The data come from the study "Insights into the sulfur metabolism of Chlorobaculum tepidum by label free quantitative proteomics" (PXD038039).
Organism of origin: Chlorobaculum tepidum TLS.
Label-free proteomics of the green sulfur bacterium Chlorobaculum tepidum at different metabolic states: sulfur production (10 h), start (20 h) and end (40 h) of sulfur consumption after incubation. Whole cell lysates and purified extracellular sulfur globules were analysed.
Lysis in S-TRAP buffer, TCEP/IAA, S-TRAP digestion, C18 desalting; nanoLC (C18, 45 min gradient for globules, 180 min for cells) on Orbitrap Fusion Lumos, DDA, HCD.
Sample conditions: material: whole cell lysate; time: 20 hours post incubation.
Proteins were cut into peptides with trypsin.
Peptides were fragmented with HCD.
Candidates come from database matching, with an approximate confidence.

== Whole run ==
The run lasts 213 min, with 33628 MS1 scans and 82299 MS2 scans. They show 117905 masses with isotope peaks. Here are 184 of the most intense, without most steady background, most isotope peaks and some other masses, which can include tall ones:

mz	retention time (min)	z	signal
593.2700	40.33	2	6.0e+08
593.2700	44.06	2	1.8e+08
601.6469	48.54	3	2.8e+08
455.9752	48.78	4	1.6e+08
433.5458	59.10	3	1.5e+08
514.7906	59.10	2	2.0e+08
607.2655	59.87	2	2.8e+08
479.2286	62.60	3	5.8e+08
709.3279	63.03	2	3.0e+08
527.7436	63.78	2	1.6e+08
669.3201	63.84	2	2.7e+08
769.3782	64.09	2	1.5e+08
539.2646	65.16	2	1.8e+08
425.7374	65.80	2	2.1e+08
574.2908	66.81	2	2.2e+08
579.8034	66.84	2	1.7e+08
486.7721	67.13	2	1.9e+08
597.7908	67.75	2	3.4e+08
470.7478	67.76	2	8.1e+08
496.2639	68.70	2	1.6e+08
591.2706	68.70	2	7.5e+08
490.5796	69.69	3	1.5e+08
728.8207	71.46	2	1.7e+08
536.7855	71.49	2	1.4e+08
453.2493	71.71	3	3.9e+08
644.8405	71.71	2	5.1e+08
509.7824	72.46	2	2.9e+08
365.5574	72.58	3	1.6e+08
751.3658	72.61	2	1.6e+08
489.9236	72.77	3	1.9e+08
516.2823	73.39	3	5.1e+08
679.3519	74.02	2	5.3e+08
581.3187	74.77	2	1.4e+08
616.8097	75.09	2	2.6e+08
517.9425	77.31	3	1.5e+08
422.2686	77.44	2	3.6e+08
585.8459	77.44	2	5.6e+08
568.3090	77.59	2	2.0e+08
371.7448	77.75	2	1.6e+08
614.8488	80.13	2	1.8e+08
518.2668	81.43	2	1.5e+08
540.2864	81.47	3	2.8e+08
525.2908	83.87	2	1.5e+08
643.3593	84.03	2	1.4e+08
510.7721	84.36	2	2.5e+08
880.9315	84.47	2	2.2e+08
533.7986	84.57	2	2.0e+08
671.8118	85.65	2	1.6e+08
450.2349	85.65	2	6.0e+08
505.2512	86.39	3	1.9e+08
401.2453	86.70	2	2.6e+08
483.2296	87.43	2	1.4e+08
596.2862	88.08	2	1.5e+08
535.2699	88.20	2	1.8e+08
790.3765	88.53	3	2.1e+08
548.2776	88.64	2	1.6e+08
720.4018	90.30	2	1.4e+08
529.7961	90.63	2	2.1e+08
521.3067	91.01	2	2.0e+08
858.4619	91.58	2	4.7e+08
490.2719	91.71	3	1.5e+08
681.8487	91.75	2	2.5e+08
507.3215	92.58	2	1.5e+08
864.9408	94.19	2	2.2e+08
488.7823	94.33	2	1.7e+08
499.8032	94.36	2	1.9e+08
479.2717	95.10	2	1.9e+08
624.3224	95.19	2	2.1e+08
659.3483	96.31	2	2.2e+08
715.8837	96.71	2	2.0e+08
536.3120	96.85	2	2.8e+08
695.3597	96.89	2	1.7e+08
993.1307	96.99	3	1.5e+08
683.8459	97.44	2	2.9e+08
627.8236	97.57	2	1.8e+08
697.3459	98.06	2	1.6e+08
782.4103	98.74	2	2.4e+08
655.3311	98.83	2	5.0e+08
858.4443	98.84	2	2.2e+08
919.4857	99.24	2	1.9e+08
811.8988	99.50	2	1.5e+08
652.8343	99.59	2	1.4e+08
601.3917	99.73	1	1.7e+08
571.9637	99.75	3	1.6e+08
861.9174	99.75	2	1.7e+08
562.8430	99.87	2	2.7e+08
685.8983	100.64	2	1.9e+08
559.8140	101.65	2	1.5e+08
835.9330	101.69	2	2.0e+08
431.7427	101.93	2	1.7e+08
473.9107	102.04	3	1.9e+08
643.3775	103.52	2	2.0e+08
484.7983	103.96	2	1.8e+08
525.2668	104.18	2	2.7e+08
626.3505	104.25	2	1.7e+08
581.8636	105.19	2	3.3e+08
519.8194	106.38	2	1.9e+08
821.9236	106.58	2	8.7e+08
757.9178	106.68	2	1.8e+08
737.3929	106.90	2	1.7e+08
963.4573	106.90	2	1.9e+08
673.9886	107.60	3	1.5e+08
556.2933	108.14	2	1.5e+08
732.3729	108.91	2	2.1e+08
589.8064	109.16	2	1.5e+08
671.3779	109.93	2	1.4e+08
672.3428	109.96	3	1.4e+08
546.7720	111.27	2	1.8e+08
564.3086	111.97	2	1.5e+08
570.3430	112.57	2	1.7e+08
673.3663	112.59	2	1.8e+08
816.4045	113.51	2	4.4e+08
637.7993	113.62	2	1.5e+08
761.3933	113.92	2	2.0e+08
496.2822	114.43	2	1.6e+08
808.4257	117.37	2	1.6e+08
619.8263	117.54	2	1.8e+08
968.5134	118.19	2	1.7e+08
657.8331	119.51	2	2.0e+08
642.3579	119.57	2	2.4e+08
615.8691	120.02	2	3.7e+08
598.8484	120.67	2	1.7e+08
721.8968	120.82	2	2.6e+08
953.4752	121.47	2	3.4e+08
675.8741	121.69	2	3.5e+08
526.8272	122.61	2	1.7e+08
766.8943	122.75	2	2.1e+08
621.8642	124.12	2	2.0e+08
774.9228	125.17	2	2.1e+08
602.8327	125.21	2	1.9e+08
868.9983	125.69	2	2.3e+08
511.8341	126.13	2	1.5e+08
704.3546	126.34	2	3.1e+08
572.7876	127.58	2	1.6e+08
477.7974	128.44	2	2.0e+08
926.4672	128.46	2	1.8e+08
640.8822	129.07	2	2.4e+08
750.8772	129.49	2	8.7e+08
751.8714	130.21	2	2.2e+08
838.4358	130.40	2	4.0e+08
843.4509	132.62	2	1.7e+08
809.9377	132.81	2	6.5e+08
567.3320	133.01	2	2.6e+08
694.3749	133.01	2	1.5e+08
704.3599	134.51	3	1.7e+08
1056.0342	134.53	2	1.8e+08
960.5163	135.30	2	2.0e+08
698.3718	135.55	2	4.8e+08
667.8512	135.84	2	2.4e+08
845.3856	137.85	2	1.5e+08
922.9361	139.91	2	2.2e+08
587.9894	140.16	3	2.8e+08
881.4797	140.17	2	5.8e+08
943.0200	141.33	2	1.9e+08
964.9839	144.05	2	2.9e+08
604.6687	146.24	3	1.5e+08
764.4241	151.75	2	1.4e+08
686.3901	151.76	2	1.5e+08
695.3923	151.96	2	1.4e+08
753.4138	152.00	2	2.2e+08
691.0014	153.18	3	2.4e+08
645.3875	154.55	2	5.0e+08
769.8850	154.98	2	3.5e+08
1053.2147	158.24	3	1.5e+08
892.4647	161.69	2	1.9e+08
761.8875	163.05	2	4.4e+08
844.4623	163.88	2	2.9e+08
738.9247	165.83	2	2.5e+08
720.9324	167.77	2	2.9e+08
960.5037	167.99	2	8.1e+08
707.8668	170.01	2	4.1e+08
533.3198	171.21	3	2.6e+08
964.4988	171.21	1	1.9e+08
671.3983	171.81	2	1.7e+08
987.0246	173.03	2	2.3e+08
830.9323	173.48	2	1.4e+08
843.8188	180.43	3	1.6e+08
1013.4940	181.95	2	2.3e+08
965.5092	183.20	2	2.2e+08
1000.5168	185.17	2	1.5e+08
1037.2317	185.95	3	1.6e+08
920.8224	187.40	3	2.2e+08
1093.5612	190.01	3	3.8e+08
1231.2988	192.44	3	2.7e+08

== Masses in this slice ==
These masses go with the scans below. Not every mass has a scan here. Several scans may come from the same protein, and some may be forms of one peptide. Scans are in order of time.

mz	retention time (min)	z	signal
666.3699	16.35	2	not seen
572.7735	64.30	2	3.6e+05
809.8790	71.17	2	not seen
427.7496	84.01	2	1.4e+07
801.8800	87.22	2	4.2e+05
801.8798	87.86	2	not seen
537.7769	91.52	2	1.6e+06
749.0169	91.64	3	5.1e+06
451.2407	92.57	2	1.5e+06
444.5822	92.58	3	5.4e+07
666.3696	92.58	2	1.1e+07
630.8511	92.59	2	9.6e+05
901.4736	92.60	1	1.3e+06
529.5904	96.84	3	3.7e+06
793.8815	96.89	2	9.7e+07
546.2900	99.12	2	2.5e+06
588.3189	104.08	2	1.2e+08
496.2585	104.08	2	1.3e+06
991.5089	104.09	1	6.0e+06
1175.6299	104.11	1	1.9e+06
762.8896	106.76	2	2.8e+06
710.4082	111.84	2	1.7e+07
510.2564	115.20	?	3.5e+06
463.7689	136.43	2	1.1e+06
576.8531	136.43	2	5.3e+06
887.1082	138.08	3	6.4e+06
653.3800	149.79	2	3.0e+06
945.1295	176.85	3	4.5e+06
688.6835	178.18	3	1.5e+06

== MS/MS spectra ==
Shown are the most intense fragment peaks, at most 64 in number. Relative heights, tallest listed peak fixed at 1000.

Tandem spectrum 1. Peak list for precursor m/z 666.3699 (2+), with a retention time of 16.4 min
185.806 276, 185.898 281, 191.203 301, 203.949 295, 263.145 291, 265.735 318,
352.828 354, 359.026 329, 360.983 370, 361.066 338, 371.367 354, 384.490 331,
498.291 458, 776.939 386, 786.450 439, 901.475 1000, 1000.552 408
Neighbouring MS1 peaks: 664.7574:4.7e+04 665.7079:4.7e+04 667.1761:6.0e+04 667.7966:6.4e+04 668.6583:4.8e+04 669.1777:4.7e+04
Top candidate: AIFVDEGPSLKR [90%]
Protein: Large ribosomal subunit protein uL22 (rplV, Q8KAH7)
Peaks accounted for:
  786.45 y7
  901.48 y8
  1000.55 y9

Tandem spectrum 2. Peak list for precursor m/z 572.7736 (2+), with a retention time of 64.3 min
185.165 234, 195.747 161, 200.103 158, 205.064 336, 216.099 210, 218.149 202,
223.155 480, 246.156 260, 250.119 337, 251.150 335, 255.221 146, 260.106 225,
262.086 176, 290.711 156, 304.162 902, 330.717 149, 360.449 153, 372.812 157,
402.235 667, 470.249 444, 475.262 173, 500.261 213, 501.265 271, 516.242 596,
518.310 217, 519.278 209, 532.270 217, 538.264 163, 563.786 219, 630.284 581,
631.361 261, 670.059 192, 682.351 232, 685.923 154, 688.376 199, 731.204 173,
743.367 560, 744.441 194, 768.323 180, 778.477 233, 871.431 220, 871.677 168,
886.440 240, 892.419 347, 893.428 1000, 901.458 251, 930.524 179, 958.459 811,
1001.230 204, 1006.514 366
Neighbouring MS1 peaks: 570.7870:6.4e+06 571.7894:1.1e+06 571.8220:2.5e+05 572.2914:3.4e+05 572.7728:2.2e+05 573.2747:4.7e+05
Top candidate: WSQLNPDER [99%]
Protein: Large ribosomal subunit protein uL22 (rplV, Q8KAH7)
Peaks accounted for:
  304.16 y2
  516.24 y4
  630.28 y5
  743.37 y6
  871.43 y7
  958.46 y8

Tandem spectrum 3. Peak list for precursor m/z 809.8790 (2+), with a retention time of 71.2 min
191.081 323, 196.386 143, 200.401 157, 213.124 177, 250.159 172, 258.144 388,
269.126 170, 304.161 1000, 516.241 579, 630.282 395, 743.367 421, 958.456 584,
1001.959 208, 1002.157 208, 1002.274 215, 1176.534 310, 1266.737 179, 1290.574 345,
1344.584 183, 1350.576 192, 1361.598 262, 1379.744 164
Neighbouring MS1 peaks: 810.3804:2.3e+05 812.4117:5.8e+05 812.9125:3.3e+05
Against scan 2, this peptide measures about 474.21 Da heavier. Shared peaks include that scan's y2, y4, y5, y6 and y8.
Top candidate: SAVANW(diox)SQLNPDER [90%]
Protein: Large ribosomal subunit protein uL22 (rplV, Q8KAH7)
Peaks accounted for:
  258.14 b3
  304.16 y2
  516.24 y4
  630.28 y5
  743.37 y6
  958.46 y8
  1176.53 y9
  1290.57 y10
  1344.58 y11-NH3
  1361.60 y11

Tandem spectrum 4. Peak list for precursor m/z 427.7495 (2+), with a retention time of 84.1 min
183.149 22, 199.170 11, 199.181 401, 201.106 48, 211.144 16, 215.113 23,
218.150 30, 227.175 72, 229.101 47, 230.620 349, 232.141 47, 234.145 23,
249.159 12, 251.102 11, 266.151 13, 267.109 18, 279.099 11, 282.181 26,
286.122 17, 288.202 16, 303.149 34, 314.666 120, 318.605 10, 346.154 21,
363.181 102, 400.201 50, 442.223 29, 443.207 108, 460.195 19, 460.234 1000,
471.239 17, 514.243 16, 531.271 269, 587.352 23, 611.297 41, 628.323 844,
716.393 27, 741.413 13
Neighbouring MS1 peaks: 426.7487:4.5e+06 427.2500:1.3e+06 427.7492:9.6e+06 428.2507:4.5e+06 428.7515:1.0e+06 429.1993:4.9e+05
Top candidate: LLPAPMGR [99%]
Protein: Large ribosomal subunit protein uL22 (rplV, Q8KAH7)
Peaks accounted for:
  183.15 internal LP-CO
  199.18 a2
  201.11 internal PM-CO
  211.14 internal LP
  215.11 y2-NH3
  227.18 b2
  229.10 internal PM
  230.62 y4++
  232.14 y2
  266.15 internal PAP
  282.18 internal LPA
  286.12 internal PMG
  314.67 y6++
  346.15 y3-NH3
  363.18 y3
  442.22 y4-H2O
  443.21 y4-NH3
  460.23 y4
  514.24 y5-NH3
  531.27 y5
  611.30 y6-NH3
  628.32 y6
  741.41 y7

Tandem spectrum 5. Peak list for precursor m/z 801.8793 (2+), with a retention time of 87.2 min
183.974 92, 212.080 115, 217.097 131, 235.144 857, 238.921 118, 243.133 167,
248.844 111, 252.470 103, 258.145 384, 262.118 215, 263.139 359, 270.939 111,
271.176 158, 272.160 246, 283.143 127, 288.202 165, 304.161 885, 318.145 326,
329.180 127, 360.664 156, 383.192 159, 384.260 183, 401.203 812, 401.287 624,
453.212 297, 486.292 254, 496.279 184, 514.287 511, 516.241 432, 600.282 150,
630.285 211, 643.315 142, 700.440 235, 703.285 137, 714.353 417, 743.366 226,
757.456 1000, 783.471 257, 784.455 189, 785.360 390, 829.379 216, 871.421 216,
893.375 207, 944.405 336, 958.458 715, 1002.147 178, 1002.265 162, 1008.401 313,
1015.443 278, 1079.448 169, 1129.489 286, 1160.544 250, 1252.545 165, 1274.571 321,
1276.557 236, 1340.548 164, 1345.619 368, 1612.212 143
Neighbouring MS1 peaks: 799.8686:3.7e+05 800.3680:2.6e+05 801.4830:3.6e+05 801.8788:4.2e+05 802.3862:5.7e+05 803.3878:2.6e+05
Compared with scan 3, this peptide measures about 16.00 Da lighter. Recurring here: that scan's b3, y2, y4, y5, y6 and y8. Shifted by that mass: that scan's y9 to 1160.54, y10 to 1274.57, y11 to 1345.62.
Top candidate: SAVANW(ox)SQLNPDER [90%]
Protein: Large ribosomal subunit protein uL22 (rplV, Q8KAH7)
Peaks accounted for:
  258.15 b3
  304.16 y2
  329.18 b4
  516.24 y4
  630.29 y5
  743.37 y6
  871.42 y7
  958.46 y8
  1160.54 y9
  1274.57 y10
  1345.62 y11

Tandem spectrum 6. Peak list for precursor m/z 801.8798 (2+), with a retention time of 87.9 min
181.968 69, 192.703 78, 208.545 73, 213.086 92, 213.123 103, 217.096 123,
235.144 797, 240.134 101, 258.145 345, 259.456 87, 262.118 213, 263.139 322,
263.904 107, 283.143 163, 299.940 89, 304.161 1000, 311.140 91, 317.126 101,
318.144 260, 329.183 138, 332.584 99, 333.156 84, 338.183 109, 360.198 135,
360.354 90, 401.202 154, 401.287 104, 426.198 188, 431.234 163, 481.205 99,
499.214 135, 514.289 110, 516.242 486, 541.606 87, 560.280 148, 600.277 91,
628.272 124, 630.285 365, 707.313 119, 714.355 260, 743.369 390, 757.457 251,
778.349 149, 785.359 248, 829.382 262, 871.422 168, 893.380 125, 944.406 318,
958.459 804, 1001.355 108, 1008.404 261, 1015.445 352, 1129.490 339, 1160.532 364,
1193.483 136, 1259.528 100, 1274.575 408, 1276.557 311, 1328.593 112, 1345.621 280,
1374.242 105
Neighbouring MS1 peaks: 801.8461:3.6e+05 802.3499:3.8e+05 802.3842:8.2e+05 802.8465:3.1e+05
Same precursor as scan 5. The peaks in common include that scan's y4, y5, y6, y7, y8, y9, y10 and y11.
Top candidate: SAVANW(ox)SQLNPDER [90%]
Protein: Large ribosomal subunit protein uL22 (rplV, Q8KAH7)
Peaks accounted for:
  213.09 internal PD
  240.13 b3-H2O
  258.15 b3
  304.16 y2
  317.13 internal NW(ox)
  329.18 b4
  426.20 b5-NH3
  499.21 y4-NH3
  516.24 y4
  628.27 b6-NH3
  630.29 y5
  743.37 y6
  871.42 y7
  958.46 y8
  1160.53 y9
  1274.58 y10
  1328.59 y11-NH3
  1345.62 y11

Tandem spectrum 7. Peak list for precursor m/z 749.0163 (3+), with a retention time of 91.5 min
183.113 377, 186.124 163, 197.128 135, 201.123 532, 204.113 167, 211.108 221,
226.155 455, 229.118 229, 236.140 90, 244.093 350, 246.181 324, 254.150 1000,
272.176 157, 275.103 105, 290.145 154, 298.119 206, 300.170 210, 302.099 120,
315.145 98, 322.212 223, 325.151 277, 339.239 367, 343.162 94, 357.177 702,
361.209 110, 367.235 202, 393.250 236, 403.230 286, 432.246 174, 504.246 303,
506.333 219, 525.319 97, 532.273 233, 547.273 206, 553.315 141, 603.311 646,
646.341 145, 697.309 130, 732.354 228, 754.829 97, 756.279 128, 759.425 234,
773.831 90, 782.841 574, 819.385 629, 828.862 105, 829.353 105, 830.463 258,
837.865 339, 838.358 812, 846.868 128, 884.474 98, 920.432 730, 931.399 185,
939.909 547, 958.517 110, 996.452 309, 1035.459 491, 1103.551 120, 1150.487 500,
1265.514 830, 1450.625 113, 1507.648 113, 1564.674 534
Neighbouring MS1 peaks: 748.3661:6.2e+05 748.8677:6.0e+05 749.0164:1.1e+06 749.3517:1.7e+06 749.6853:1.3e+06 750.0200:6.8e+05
Top candidate: GPVLWQGGGKDDDTSEAEIDR [99%]
Protein: Membrane protein, putative (CT2221, Q8KAE2)
Peaks accounted for:
  186.12 internal GK
  197.13 internal PV
  201.12 internal ID-CO
  226.16 a3
  229.12 internal ID
  236.14 b3-H2O
  254.15 b3
  272.18 internal LW-CO
  290.15 y2
  300.17 internal LW
  315.15 internal WQ
  339.24 a4
  367.24 b4
  403.23 y3
  525.32 a5
  532.27 y4
  553.32 b5
  603.31 y5
  697.31 y12++
  732.35 y6
  773.83 y15-H2O++
  782.84 y15++
  819.39 y7
  837.87 y16-H2O++
  838.36 y16-NH3++
  846.87 y16++
  920.43 y8
  931.40 y17-NH3++
  939.91 y17++
  996.45 y18++
  1035.46 y9
  1150.49 y10
  1265.51 y11
  1450.63 y13
  1507.65 y14
  1564.67 y15

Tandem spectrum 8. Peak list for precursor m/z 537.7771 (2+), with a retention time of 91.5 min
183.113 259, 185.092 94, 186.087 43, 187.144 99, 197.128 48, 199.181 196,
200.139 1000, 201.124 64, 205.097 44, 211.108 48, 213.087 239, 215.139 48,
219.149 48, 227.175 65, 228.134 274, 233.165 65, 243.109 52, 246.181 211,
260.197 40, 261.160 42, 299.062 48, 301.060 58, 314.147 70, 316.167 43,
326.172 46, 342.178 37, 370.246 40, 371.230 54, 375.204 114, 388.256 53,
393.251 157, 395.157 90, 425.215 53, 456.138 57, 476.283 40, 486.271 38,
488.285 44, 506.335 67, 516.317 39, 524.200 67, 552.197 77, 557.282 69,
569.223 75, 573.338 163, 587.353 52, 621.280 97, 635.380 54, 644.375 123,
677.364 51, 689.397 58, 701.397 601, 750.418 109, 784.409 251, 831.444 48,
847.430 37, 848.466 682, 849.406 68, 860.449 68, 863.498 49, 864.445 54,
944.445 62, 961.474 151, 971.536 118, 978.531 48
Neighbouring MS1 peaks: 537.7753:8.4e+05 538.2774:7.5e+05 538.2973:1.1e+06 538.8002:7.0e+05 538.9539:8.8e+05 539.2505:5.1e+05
Top candidate: LN(-nh3)DNELFVK [35%] / LNDN(-nh3)ELFVK [35%]
Protein: Large ribosomal subunit protein uL22 (rplV, Q8KAH7), if the peptide is right
Peaks accounted for under the best match:
  183.11 a2
  211.11 b2
  246.18 y2
  393.25 y3
  506.34 y4
  552.20 b5-NH3
  569.22 b5
  635.38 y5
  847.43 y7-NH3
  864.45 y7
  944.45 y8-NH3
  961.47 y8

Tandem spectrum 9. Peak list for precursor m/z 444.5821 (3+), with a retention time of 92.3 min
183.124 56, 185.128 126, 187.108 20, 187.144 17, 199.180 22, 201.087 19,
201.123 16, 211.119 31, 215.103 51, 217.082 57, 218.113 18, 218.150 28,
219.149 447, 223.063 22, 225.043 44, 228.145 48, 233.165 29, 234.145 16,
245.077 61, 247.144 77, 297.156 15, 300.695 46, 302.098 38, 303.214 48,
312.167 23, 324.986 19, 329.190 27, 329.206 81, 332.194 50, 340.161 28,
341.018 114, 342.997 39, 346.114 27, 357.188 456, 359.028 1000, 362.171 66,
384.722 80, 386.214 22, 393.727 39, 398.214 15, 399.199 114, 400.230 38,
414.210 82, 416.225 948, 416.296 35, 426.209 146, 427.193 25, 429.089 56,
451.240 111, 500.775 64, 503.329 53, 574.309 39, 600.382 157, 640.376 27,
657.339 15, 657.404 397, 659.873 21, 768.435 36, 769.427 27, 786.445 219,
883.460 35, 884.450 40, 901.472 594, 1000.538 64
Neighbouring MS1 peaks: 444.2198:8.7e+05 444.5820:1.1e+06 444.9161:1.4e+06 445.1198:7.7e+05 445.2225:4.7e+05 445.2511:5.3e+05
Same neutral mass as scan 1, at another charge, but 76 min later. The peaks in common include scan 1's y7, y8 and y9.
Top candidate: AIFVDEGPSLKR [99%]
Protein: Large ribosomal subunit protein uL22 (rplV, Q8KAH7)
Peaks accounted for:
  185.13 b2
  300.70 y5++
  302.10 internal DEG
  303.21 y2
  329.21 y6++
  332.19 b3
  362.17 internal FVD
  384.72 y7-H2O++
  393.73 y7++
  416.30 y3
  451.24 y8++
  500.78 y9++
  503.33 y4
  574.31 y10++
  600.38 y5
  640.38 y6-NH3
  657.40 y6
  768.44 y7-H2O
  769.43 y7-NH3
  786.45 y7
  883.46 y8-H2O
  884.45 y8-NH3
  901.47 y8
  1000.54 y9

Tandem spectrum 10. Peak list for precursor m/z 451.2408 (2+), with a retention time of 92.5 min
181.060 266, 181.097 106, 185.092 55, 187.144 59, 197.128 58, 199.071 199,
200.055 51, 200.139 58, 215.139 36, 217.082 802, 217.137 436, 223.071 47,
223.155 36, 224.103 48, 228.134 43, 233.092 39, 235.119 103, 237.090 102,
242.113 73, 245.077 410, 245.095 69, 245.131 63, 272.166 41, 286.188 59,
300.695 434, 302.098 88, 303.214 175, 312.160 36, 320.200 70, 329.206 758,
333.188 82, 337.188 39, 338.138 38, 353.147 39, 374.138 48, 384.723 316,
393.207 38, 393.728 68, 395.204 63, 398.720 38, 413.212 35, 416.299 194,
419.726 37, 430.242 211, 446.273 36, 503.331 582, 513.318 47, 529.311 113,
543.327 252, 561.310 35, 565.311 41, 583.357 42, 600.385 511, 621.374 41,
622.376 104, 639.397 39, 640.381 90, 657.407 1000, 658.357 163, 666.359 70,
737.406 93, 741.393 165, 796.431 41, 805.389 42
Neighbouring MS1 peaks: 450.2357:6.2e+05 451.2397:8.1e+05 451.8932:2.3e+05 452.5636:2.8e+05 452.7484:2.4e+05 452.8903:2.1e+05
Against scan 9, the neutral mass is about 430.26 Da lighter. The two peak together, so the shorter may have broken off the longer in the ion source. Shared peaks include that scan's y2, y3, y4, y5, y5++, y6, y6++ and y7++.
Top candidate: DEGPSLKR [99%]
Protein: Large ribosomal subunit protein uL22 (rplV, Q8KAH7)
Peaks accounted for:
  185.09 internal PS
  217.08 a2
  224.10 internal GPS-H2O
  242.11 internal GPS
  245.08 b2
  286.19 y2-NH3
  300.70 y5++
  302.10 b3
  303.21 y2
  320.20 y6-H2O++
  329.21 y6++
  384.72 y7-H2O++
  393.73 y7++
  416.30 y3
  503.33 y4
  583.36 y5-NH3
  600.39 y5
  639.40 y6-H2O
  640.38 y6-NH3
  657.41 y6

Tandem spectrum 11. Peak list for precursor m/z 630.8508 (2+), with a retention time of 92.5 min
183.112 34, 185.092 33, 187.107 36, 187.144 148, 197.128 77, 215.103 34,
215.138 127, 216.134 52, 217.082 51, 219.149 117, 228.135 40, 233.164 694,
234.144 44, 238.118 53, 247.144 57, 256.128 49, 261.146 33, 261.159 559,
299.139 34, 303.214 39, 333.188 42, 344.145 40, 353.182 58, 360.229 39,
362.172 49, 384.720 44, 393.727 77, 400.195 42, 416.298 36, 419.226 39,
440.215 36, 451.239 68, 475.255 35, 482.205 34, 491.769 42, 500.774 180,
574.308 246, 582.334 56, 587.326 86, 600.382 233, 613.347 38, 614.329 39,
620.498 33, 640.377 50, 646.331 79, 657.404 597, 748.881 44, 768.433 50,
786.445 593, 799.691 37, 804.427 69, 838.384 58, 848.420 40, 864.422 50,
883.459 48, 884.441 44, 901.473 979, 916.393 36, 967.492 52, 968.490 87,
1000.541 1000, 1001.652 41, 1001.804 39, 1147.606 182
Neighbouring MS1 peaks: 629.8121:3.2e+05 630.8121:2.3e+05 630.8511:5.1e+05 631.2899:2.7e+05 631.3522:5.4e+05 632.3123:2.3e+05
Relative to scan 9, this peptide measures about 71.04 Da lighter. The two peak together, so the shorter may have broken off the longer in the ion source. Shared peaks include scan 9's y6, y7, y7++, y8, y8++, y9, y9++ and y10++. Moved by the same mass: scan 9's b3 to 261.16 (b2 here).
Top candidate: IFVDEGPSLKR [99%]
Protein: Large ribosomal subunit protein uL22 (rplV, Q8KAH7)
Peaks accounted for:
  185.09 internal PS
  187.11 internal VD-CO
  215.10 internal VD
  219.15 internal FV-CO
  233.16 a2
  247.14 internal FV
  261.16 b2
  303.21 y2
  344.15 internal VDE
  360.23 b3
  362.17 internal FVD
  384.72 y7-H2O++
  393.73 y7++
  416.30 y3
  451.24 y8++
  475.26 b4
  491.77 y9-H2O++
  500.77 y9++
  574.31 y10++
  600.38 y5
  640.38 y6-NH3
  657.40 y6
  768.43 y7-H2O
  786.45 y7
  883.46 y8-H2O
  884.44 y8-NH3
  901.47 y8
  1000.54 y9
  1147.61 y10

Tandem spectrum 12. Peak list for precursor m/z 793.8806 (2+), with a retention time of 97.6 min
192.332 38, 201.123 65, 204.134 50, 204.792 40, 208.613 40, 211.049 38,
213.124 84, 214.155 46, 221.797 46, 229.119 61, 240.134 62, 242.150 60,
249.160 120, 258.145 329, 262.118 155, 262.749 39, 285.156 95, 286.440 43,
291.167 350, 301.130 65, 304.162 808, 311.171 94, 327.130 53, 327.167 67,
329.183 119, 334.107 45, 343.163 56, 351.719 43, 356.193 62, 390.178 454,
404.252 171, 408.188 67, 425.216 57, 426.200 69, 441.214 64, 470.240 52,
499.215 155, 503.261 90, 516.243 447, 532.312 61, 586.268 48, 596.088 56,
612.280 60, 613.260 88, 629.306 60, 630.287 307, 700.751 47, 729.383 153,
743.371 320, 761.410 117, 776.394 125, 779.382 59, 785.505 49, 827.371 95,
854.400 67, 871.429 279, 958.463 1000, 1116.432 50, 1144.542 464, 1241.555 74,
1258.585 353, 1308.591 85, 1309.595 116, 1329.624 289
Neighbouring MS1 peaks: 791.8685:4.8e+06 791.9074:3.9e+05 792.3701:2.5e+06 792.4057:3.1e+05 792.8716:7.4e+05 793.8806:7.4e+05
Relative to scan 5, the neutral mass is about 16.00 Da lighter. Shared peaks include scan 5's b3, b4, y2, y4, y5, y6, y7 and y8. Moved by the same mass: scan 5's y9 to 1144.54, y10 to 1258.59, y11 to 1329.62.
Top candidate: SAVANWSQLNPDER [99%]
Protein: Large ribosomal subunit protein uL22 (rplV, Q8KAH7)
Peaks accounted for:
  214.16 internal QL-CO
  240.13 b3-H2O
  242.15 internal QL
  258.15 b3
  285.16 internal VAN
  301.13 internal NW
  304.16 y2
  311.17 b4-H2O
  327.13 internal NPD
  329.18 b4
  356.19 internal QLN
  425.22 b5-H2O
  426.20 b5-NH3
  499.22 y4-NH3
  516.24 y4
  612.28 b6-NH3
  613.26 y5-NH3
  629.31 b6
  630.29 y5
  743.37 y6
  827.37 b8-NH3
  854.40 y7-NH3
  871.43 y7
  958.46 y8
  1144.54 y9
  1241.56 y10-NH3
  1258.59 y10
  1329.62 y11

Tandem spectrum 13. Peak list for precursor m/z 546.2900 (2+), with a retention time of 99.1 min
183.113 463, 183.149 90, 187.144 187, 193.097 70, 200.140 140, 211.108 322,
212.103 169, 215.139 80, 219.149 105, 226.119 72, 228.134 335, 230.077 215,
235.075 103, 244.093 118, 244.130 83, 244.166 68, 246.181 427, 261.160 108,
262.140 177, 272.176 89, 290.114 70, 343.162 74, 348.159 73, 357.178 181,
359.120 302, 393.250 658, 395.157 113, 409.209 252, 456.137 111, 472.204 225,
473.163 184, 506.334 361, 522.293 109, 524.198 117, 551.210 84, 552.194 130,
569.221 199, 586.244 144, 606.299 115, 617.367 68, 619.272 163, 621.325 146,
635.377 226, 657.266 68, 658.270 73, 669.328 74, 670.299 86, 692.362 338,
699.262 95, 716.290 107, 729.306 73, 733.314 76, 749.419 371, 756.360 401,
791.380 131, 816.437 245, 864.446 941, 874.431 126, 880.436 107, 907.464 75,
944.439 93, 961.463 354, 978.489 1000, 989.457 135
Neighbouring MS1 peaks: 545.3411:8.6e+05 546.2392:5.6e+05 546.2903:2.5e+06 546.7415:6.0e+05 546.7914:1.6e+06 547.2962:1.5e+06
Top candidate: LNDNELFVK [99%]
Protein: Large ribosomal subunit protein uL22 (rplV, Q8KAH7)
Peaks accounted for:
  200.14 a2
  211.11 b2-NH3
  228.13 b2
  230.08 internal ND
  244.09 internal NE
  246.18 y2
  261.16 internal LF
  343.16 b3
  357.18 internal NEL
  359.12 internal DNE
  393.25 y3
  472.20 internal DNEL
  473.16 internal NDNE
  506.33 y4
  569.22 b5-NH3
  586.24 b5
  617.37 y5-H2O
  635.38 y5
  749.42 y6
  864.45 y7
  961.46 y8-NH3
  978.49 y8

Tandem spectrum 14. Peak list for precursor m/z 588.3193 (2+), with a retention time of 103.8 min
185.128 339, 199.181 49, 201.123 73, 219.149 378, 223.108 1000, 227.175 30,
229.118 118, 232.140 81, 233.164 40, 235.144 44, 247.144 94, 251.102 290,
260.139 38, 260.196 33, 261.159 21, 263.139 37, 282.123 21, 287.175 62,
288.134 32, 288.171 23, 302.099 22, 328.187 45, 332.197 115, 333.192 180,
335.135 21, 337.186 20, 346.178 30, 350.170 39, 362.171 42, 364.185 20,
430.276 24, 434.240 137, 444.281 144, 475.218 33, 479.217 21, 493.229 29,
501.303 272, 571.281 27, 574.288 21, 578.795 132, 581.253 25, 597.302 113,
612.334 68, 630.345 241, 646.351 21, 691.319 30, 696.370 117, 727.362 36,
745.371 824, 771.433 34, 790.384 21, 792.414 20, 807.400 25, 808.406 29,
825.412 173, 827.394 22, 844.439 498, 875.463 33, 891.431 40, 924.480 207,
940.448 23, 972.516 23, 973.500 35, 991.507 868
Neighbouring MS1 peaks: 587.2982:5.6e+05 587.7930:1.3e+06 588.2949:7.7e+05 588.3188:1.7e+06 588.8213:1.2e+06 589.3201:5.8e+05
Relative to scan 9, this peptide measures about 156.10 Da lighter. The peaks in common include scan 9's b2 and b3. Shifted by that mass: that scan's y3 to 260.20 (y2 here), y5 to 444.28 (y4 here), y6 to 501.30 (y5 here), y7 to 630.35 (y6 here), y8 to 745.37 (y7 here).
Top candidate: AIFVDEGPSLK [99%]
Protein: Large ribosomal subunit protein uL22 (rplV, Q8KAH7)
Peaks accounted for:
  185.13 b2
  201.12 internal SL
  219.15 internal FV-CO
  233.16 internal IF-CO
  247.14 internal FV
  260.20 y2
  261.16 internal IF
  302.10 internal DEG
  332.20 b3
  362.17 internal FVD
  364.19 y7-H2O++
  444.28 y4
  501.30 y5
  612.33 y6-H2O
  630.35 y6
  727.36 y7-H2O
  745.37 y7
  844.44 y8
  973.50 y9-H2O
  991.51 y9
Probable co-eluting peptide: SYVEVYTWK, 2+, precursor 587.79. Ions: b2 251.10, y2 333.19, b3 350.17, y3 434.24, b4 479.22, y4 597.30, y5 696.37, y6 825.41, y7 924.48

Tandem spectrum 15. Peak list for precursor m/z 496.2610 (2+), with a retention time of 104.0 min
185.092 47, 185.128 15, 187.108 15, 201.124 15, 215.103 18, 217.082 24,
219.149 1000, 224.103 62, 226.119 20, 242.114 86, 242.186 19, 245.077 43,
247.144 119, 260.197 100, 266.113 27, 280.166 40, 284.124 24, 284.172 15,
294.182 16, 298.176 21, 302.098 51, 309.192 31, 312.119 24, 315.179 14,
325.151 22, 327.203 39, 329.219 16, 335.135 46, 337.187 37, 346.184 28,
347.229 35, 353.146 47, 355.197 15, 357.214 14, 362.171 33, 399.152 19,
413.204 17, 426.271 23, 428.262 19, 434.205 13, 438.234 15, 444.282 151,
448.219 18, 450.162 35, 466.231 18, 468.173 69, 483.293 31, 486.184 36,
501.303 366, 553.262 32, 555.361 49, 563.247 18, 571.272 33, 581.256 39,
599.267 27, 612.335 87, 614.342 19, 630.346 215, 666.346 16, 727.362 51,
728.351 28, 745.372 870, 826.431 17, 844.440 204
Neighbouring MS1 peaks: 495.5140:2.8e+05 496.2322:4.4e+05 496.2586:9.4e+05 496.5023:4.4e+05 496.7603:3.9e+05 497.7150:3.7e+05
Relative to scan 14, this peptide measures about 184.12 Da lighter. The two peak together, so the shorter may have broken off the longer in the ion source. The peaks in common include that scan's y2, y4, y5, y6, y7 and y8.
Top candidate: FVDEGPSLK [90%]
Protein: Large ribosomal subunit protein uL22 (rplV, Q8KAH7)
Peaks accounted for:
  185.09 internal PS
  187.11 internal VD-CO
  201.12 internal SL
  215.10 internal VD
  217.08 internal DE-CO
  219.15 a2
  224.10 internal GPS-H2O
  242.11 internal GPS
  242.19 y2-H2O
  245.08 internal DE
  247.14 b2
  260.20 y2
  266.11 internal EGP-H2O
  280.17 internal PSL-H2O
  284.12 internal EGP
  298.18 internal PSL
  302.10 internal DEG
  329.22 y3-H2O
  347.23 y3
  355.20 internal GPSL
  362.17 b3
  399.15 internal DEGP
  426.27 y4-H2O
  444.28 y4
  483.29 y5-H2O
  501.30 y5
  612.34 y6-H2O
  630.35 y6
  727.36 y7-H2O
  728.35 y7-NH3
  745.37 y7
  826.43 y8-H2O
  844.44 y8

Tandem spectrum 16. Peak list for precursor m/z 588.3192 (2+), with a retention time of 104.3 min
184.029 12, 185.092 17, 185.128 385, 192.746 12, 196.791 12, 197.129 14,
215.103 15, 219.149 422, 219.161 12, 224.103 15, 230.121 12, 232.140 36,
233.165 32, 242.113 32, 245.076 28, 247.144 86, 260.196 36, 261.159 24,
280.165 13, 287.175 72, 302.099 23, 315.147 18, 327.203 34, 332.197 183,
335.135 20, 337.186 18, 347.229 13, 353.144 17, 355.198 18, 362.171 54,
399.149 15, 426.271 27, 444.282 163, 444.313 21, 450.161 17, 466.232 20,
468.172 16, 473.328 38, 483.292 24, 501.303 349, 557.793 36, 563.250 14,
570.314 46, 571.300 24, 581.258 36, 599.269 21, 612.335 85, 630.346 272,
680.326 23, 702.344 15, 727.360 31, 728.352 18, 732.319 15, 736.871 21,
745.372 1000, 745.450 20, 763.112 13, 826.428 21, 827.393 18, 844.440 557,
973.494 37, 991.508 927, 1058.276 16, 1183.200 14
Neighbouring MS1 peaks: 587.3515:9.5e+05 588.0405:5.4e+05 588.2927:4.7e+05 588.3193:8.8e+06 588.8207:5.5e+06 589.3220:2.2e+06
Same precursor as scan 14. The peaks in common include scan 14's b3, y2, y4, y5, y6, y7, y8 and y9.
Top candidate: AIFVDEGPSLK [99%]
Protein: Large ribosomal subunit protein uL22 (rplV, Q8KAH7)
Peaks accounted for:
  185.09 internal PS
  185.13 b2
  215.10 internal VD
  219.15 internal FV-CO
  224.10 internal GPS-H2O
  233.17 internal IF-CO
  242.11 internal GPS
  245.08 internal DE
  247.14 internal FV
  260.20 y2
  261.16 internal IF
  302.10 internal DEG
  332.20 b3
  347.23 y3
  355.20 internal GPSL
  362.17 internal FVD
  399.15 internal DEGP
  426.27 y4-H2O
  444.28 y4
  483.29 y5-H2O
  501.30 y5
  612.34 y6-H2O
  630.35 y6
  727.36 y7-H2O
  728.35 y7-NH3
  745.37 y7
  826.43 y8-H2O
  844.44 y8
  973.49 y9-H2O
  991.51 y9

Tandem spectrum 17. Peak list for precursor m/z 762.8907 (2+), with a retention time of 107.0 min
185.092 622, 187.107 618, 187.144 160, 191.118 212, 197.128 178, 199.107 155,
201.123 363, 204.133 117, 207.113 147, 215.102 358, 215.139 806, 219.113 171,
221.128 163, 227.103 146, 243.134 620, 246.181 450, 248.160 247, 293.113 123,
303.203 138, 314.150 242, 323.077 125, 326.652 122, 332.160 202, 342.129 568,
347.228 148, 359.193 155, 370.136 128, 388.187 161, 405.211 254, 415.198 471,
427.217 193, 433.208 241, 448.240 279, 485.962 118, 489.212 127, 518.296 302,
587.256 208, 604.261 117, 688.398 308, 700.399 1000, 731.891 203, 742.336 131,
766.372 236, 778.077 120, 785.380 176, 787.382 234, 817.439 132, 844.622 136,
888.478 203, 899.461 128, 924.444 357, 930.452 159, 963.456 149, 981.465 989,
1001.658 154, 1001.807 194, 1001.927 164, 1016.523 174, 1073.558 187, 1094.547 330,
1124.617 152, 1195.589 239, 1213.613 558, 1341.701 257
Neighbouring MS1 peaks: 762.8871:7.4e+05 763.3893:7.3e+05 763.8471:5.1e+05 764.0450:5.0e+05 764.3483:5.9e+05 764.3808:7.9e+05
Top candidate: unidentified

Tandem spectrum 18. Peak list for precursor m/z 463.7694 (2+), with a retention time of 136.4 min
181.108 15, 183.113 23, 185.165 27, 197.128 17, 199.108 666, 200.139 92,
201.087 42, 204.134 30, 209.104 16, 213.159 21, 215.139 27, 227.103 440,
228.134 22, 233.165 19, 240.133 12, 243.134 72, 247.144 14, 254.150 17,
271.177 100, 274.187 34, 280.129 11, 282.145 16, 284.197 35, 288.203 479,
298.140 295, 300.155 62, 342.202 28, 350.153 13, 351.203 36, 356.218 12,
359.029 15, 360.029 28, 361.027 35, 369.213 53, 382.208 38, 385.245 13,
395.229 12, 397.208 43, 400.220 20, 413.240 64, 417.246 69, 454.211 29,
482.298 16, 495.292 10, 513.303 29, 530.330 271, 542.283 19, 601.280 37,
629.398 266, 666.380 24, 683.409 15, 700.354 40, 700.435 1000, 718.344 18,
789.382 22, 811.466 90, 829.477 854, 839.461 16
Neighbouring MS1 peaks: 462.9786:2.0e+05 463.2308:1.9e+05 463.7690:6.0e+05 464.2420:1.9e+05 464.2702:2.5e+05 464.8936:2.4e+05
Top candidate: PEAVLEIR [99%]
Protein: YecA family protein (CT2274, Q8KA93)
Peaks accounted for:
  185.17 internal VL-CO
  199.11 a2
  201.09 internal EA
  213.16 internal VL
  215.14 internal LE-CO
  227.10 b2
  243.13 internal LE
  271.18 y2-NH3
  280.13 b3-H2O
  282.15 internal EAV-H2O
  284.20 internal AVL
  288.20 y2
  298.14 b3
  300.16 internal EAV
  342.20 internal VLE
  356.22 internal LEI
  369.21 a4
  397.21 b4
  400.22 y3-NH3
  413.24 internal EAVL
  417.25 y3
  513.30 y4-NH3
  530.33 y4
  629.40 y5
  683.41 y6-NH3
  700.44 y6
  811.47 y7-H2O
  829.48 y7

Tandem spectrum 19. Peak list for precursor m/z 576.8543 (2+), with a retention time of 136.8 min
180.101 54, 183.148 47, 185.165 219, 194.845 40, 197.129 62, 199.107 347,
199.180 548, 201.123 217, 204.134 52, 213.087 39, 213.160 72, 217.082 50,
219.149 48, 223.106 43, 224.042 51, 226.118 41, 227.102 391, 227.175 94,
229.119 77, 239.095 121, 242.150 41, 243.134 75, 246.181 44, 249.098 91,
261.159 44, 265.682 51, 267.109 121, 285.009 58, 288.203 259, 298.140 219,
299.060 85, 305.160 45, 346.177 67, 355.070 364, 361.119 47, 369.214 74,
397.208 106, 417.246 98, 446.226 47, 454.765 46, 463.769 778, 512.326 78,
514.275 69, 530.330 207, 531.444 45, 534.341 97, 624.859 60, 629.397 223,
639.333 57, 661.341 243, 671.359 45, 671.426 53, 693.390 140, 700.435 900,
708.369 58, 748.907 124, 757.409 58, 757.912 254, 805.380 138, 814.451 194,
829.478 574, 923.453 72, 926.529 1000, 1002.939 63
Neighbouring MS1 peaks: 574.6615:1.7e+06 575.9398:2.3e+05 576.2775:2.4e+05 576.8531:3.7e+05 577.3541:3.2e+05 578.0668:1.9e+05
Against scan 18, the neutral mass is about 226.17 Da heavier. The two peak together, so the shorter may have broken off the longer in the ion source. The peaks in common include scan 18's y2, y3, y4, y5, y6 and y7.
Top candidate: LIPEAVLEIR [99%]
Protein: YecA family protein (CT2274, Q8KA93)
Peaks accounted for:
  185.17 internal VL-CO
  199.11 internal PE-CO
  199.18 a2
  213.16 internal VL
  227.10 internal PE
  227.18 b2
  243.13 internal LE
  288.20 y2
  298.14 internal PEA
  397.21 internal PEAV
  417.25 y3
  454.77 y8-H2O++
  463.77 y8++
  530.33 y4
  629.40 y5
  639.33 internal PEAVLE
  700.44 y6
  829.48 y7
  926.53 y8

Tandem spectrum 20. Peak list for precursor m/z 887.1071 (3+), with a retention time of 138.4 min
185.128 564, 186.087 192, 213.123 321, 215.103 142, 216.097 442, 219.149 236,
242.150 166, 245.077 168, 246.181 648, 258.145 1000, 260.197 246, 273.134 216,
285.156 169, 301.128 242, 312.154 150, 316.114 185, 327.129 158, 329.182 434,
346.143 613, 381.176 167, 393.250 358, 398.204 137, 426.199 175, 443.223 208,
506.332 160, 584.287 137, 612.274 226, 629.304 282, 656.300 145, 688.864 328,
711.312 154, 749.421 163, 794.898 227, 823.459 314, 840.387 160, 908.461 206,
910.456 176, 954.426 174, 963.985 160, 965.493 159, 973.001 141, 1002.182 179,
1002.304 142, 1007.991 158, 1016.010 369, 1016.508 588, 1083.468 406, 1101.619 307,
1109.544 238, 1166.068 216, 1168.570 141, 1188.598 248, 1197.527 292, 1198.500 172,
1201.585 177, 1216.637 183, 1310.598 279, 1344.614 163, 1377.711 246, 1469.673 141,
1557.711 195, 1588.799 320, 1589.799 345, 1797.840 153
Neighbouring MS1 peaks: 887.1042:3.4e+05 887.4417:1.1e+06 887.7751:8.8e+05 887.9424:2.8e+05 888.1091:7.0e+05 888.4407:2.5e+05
Against scan 12, this peptide measures about 1072.55 Da heavier. The peaks in common include scan 12's b3, b4 and b6. Shifted by that mass: scan 12's y4 to 1588.80 (y13 here).
Top candidate: SAVANWSQLNPDERLNDNELFVK [99%]
Protein: Large ribosomal subunit protein uL22 (rplV, Q8KAH7)
Peaks accounted for:
  242.15 internal AVA
  246.18 y2
  258.15 b3
  285.16 internal VAN
  327.13 internal NPD
  329.18 b4
  393.25 y3
  426.20 b5-NH3
  443.22 b5
  506.33 y4
  612.27 b6-NH3
  629.30 b6
  688.86 y11++
  749.42 y6
  794.90 y13++
  908.46 y15++
  963.99 y16-NH3++
  1016.01 y17++
  1016.51 y17++ isotope
  1166.07 y19++
  1168.57 b11
  1201.59 y20++
  1588.80 y13
  1589.80 y13 isotope

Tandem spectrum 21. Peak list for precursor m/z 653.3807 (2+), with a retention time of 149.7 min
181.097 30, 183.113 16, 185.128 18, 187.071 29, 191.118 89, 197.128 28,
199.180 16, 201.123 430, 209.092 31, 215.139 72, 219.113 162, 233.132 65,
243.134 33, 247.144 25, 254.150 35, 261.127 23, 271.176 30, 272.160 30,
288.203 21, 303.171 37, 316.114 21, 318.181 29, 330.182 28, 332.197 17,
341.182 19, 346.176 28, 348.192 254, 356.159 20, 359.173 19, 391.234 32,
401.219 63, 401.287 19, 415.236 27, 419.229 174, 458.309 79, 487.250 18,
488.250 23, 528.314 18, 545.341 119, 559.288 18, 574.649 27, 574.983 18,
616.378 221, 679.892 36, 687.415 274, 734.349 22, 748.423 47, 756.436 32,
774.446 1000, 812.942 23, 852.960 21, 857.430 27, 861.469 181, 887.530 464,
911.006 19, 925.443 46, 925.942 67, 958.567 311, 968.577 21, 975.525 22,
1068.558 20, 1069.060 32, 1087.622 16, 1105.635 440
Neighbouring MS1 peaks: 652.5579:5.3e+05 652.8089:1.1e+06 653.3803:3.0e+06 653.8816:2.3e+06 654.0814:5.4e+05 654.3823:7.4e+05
Top candidate: TVFAISAASGLLR [99%]
Protein: YecA family protein (CT2274, Q8KA93)
Peaks accounted for:
  183.11 b2-H2O
  185.13 internal AI
  191.12 internal FA-CO
  201.12 b2
  219.11 internal FA
  247.14 internal VF
  254.15 internal AIS-H2O
  271.18 y2-NH3
  272.16 internal AIS
  288.20 y2
  318.18 internal VFA
  330.18 b3-H2O
  332.20 internal FAI
  348.19 b3
  391.23 a4
  401.22 b4-H2O
  401.29 y3
  419.23 b4
  458.31 y4
  528.31 y5-NH3
  545.34 y5
  616.38 y6
  687.42 y7
  756.44 y8-H2O
  774.45 y8
  887.53 y9
  958.57 y10
  1087.62 y11-H2O
  1105.64 y11

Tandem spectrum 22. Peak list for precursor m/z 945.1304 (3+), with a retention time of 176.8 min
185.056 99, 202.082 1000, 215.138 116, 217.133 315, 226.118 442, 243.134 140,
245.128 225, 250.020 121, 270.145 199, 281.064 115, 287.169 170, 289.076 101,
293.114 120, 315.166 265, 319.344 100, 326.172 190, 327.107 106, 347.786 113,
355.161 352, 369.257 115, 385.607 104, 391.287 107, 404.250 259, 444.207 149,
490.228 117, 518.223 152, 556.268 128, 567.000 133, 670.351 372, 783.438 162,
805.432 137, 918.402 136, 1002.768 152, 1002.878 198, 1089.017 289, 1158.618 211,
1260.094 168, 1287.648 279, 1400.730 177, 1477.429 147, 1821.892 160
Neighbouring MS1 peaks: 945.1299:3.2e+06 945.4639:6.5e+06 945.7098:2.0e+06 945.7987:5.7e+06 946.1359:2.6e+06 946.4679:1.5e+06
Top candidate: SNIELTPQEYEELEDFLLHESGLK [90%]
Protein: YecA family protein (CT2274, Q8KA93)
Peaks accounted for:
  185.06 b2-NH3
  202.08 b2
  215.14 internal LT
  226.12 internal PQ
  243.13 internal IE
  287.17 a3
  293.11 internal EY
  315.17 b3
  355.16 internal PQE
  404.25 y4
  444.21 b4
  518.22 internal PQEY
  670.35 y6
  783.44 y7
  1158.62 y10
  1260.09 y21++
  1287.65 y11
  1400.73 y12
  1821.89 y15

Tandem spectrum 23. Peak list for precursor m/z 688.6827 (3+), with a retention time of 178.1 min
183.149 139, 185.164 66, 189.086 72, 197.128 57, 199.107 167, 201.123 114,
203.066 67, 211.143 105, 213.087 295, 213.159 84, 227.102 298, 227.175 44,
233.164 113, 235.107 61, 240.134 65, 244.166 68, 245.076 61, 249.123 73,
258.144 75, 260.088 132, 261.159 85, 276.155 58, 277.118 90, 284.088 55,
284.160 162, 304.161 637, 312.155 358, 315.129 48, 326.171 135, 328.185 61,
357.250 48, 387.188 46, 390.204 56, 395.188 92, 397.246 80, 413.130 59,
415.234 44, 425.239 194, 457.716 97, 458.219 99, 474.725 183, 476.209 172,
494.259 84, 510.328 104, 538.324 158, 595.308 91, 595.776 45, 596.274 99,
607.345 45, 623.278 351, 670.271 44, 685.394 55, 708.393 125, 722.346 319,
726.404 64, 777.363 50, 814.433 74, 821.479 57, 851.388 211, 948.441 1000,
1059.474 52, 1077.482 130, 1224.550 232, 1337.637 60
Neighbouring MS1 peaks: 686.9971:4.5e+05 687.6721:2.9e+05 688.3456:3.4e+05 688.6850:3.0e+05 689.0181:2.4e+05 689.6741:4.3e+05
Top candidate: no confident match

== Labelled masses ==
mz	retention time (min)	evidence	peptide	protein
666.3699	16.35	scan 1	AIFVDEGPSLKR	rplV
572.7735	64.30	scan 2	WSQLNPDER	rplV
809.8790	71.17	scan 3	SAVANW(diox)SQLNPDER	rplV
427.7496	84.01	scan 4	LLPAPMGR	rplV
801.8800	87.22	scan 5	SAVANW(ox)SQLNPDER	rplV
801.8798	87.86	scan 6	SAVANW(ox)SQLNPDER	rplV
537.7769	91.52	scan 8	LN(-nh3)DNELFVK (only a guess)	rplV, if the peptide is right
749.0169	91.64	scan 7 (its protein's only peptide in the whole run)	GPVLWQGGGKDDDTSEAEIDR	Membrane protein, putative (Q8KAE2) (rests on one peptide)
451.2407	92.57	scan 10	DEGPSLKR	rplV
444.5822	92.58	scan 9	AIFVDEGPSLKR	rplV
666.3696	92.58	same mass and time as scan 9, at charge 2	AIFVDEGPSLKR	rplV
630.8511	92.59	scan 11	IFVDEGPSLKR	rplV
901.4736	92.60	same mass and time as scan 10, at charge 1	DEGPSLKR	rplV
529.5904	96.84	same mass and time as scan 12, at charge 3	SAVANWSQLNPDER	rplV
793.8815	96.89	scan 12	SAVANWSQLNPDER	rplV
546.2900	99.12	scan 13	LNDNELFVK	rplV
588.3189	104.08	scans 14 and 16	AIFVDEGPSLK	rplV
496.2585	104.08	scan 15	FVDEGPSLK	rplV
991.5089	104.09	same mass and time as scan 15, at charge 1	FVDEGPSLK	rplV
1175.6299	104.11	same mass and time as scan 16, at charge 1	AIFVDEGPSLK	rplV
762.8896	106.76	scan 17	not assigned	-
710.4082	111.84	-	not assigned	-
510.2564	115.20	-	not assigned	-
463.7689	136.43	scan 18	PEAVLEIR	YecA family protein (Q8KA93)
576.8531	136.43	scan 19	LIPEAVLEIR	YecA family protein (Q8KA93)
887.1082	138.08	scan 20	SAVANWSQLNPDERLNDNELFVK	rplV
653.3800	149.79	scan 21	TVFAISAASGLLR	YecA family protein (Q8KA93)
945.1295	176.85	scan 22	SNIELTPQEYEELEDFLLHESGLK	YecA family protein (Q8KA93)
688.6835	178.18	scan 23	not assigned	-

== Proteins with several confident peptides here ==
- Scans 1, 2, 3, 4, 5, 6, 9, 10, 11, 12, 13, 14, 15, 16 and 20: 10 peptides of Large ribosomal subunit protein uL22 (rplV, Q8KAH7). These scans cover residues 53-95 of its 119 residues. Scan 8 may belong here too.
- Scans 18, 19, 21 and 22: 4 peptides of YecA family protein (CT2274, Q8KA93). These scans cover residues 9-32, 155-167 and 183-192 of its 234 residues.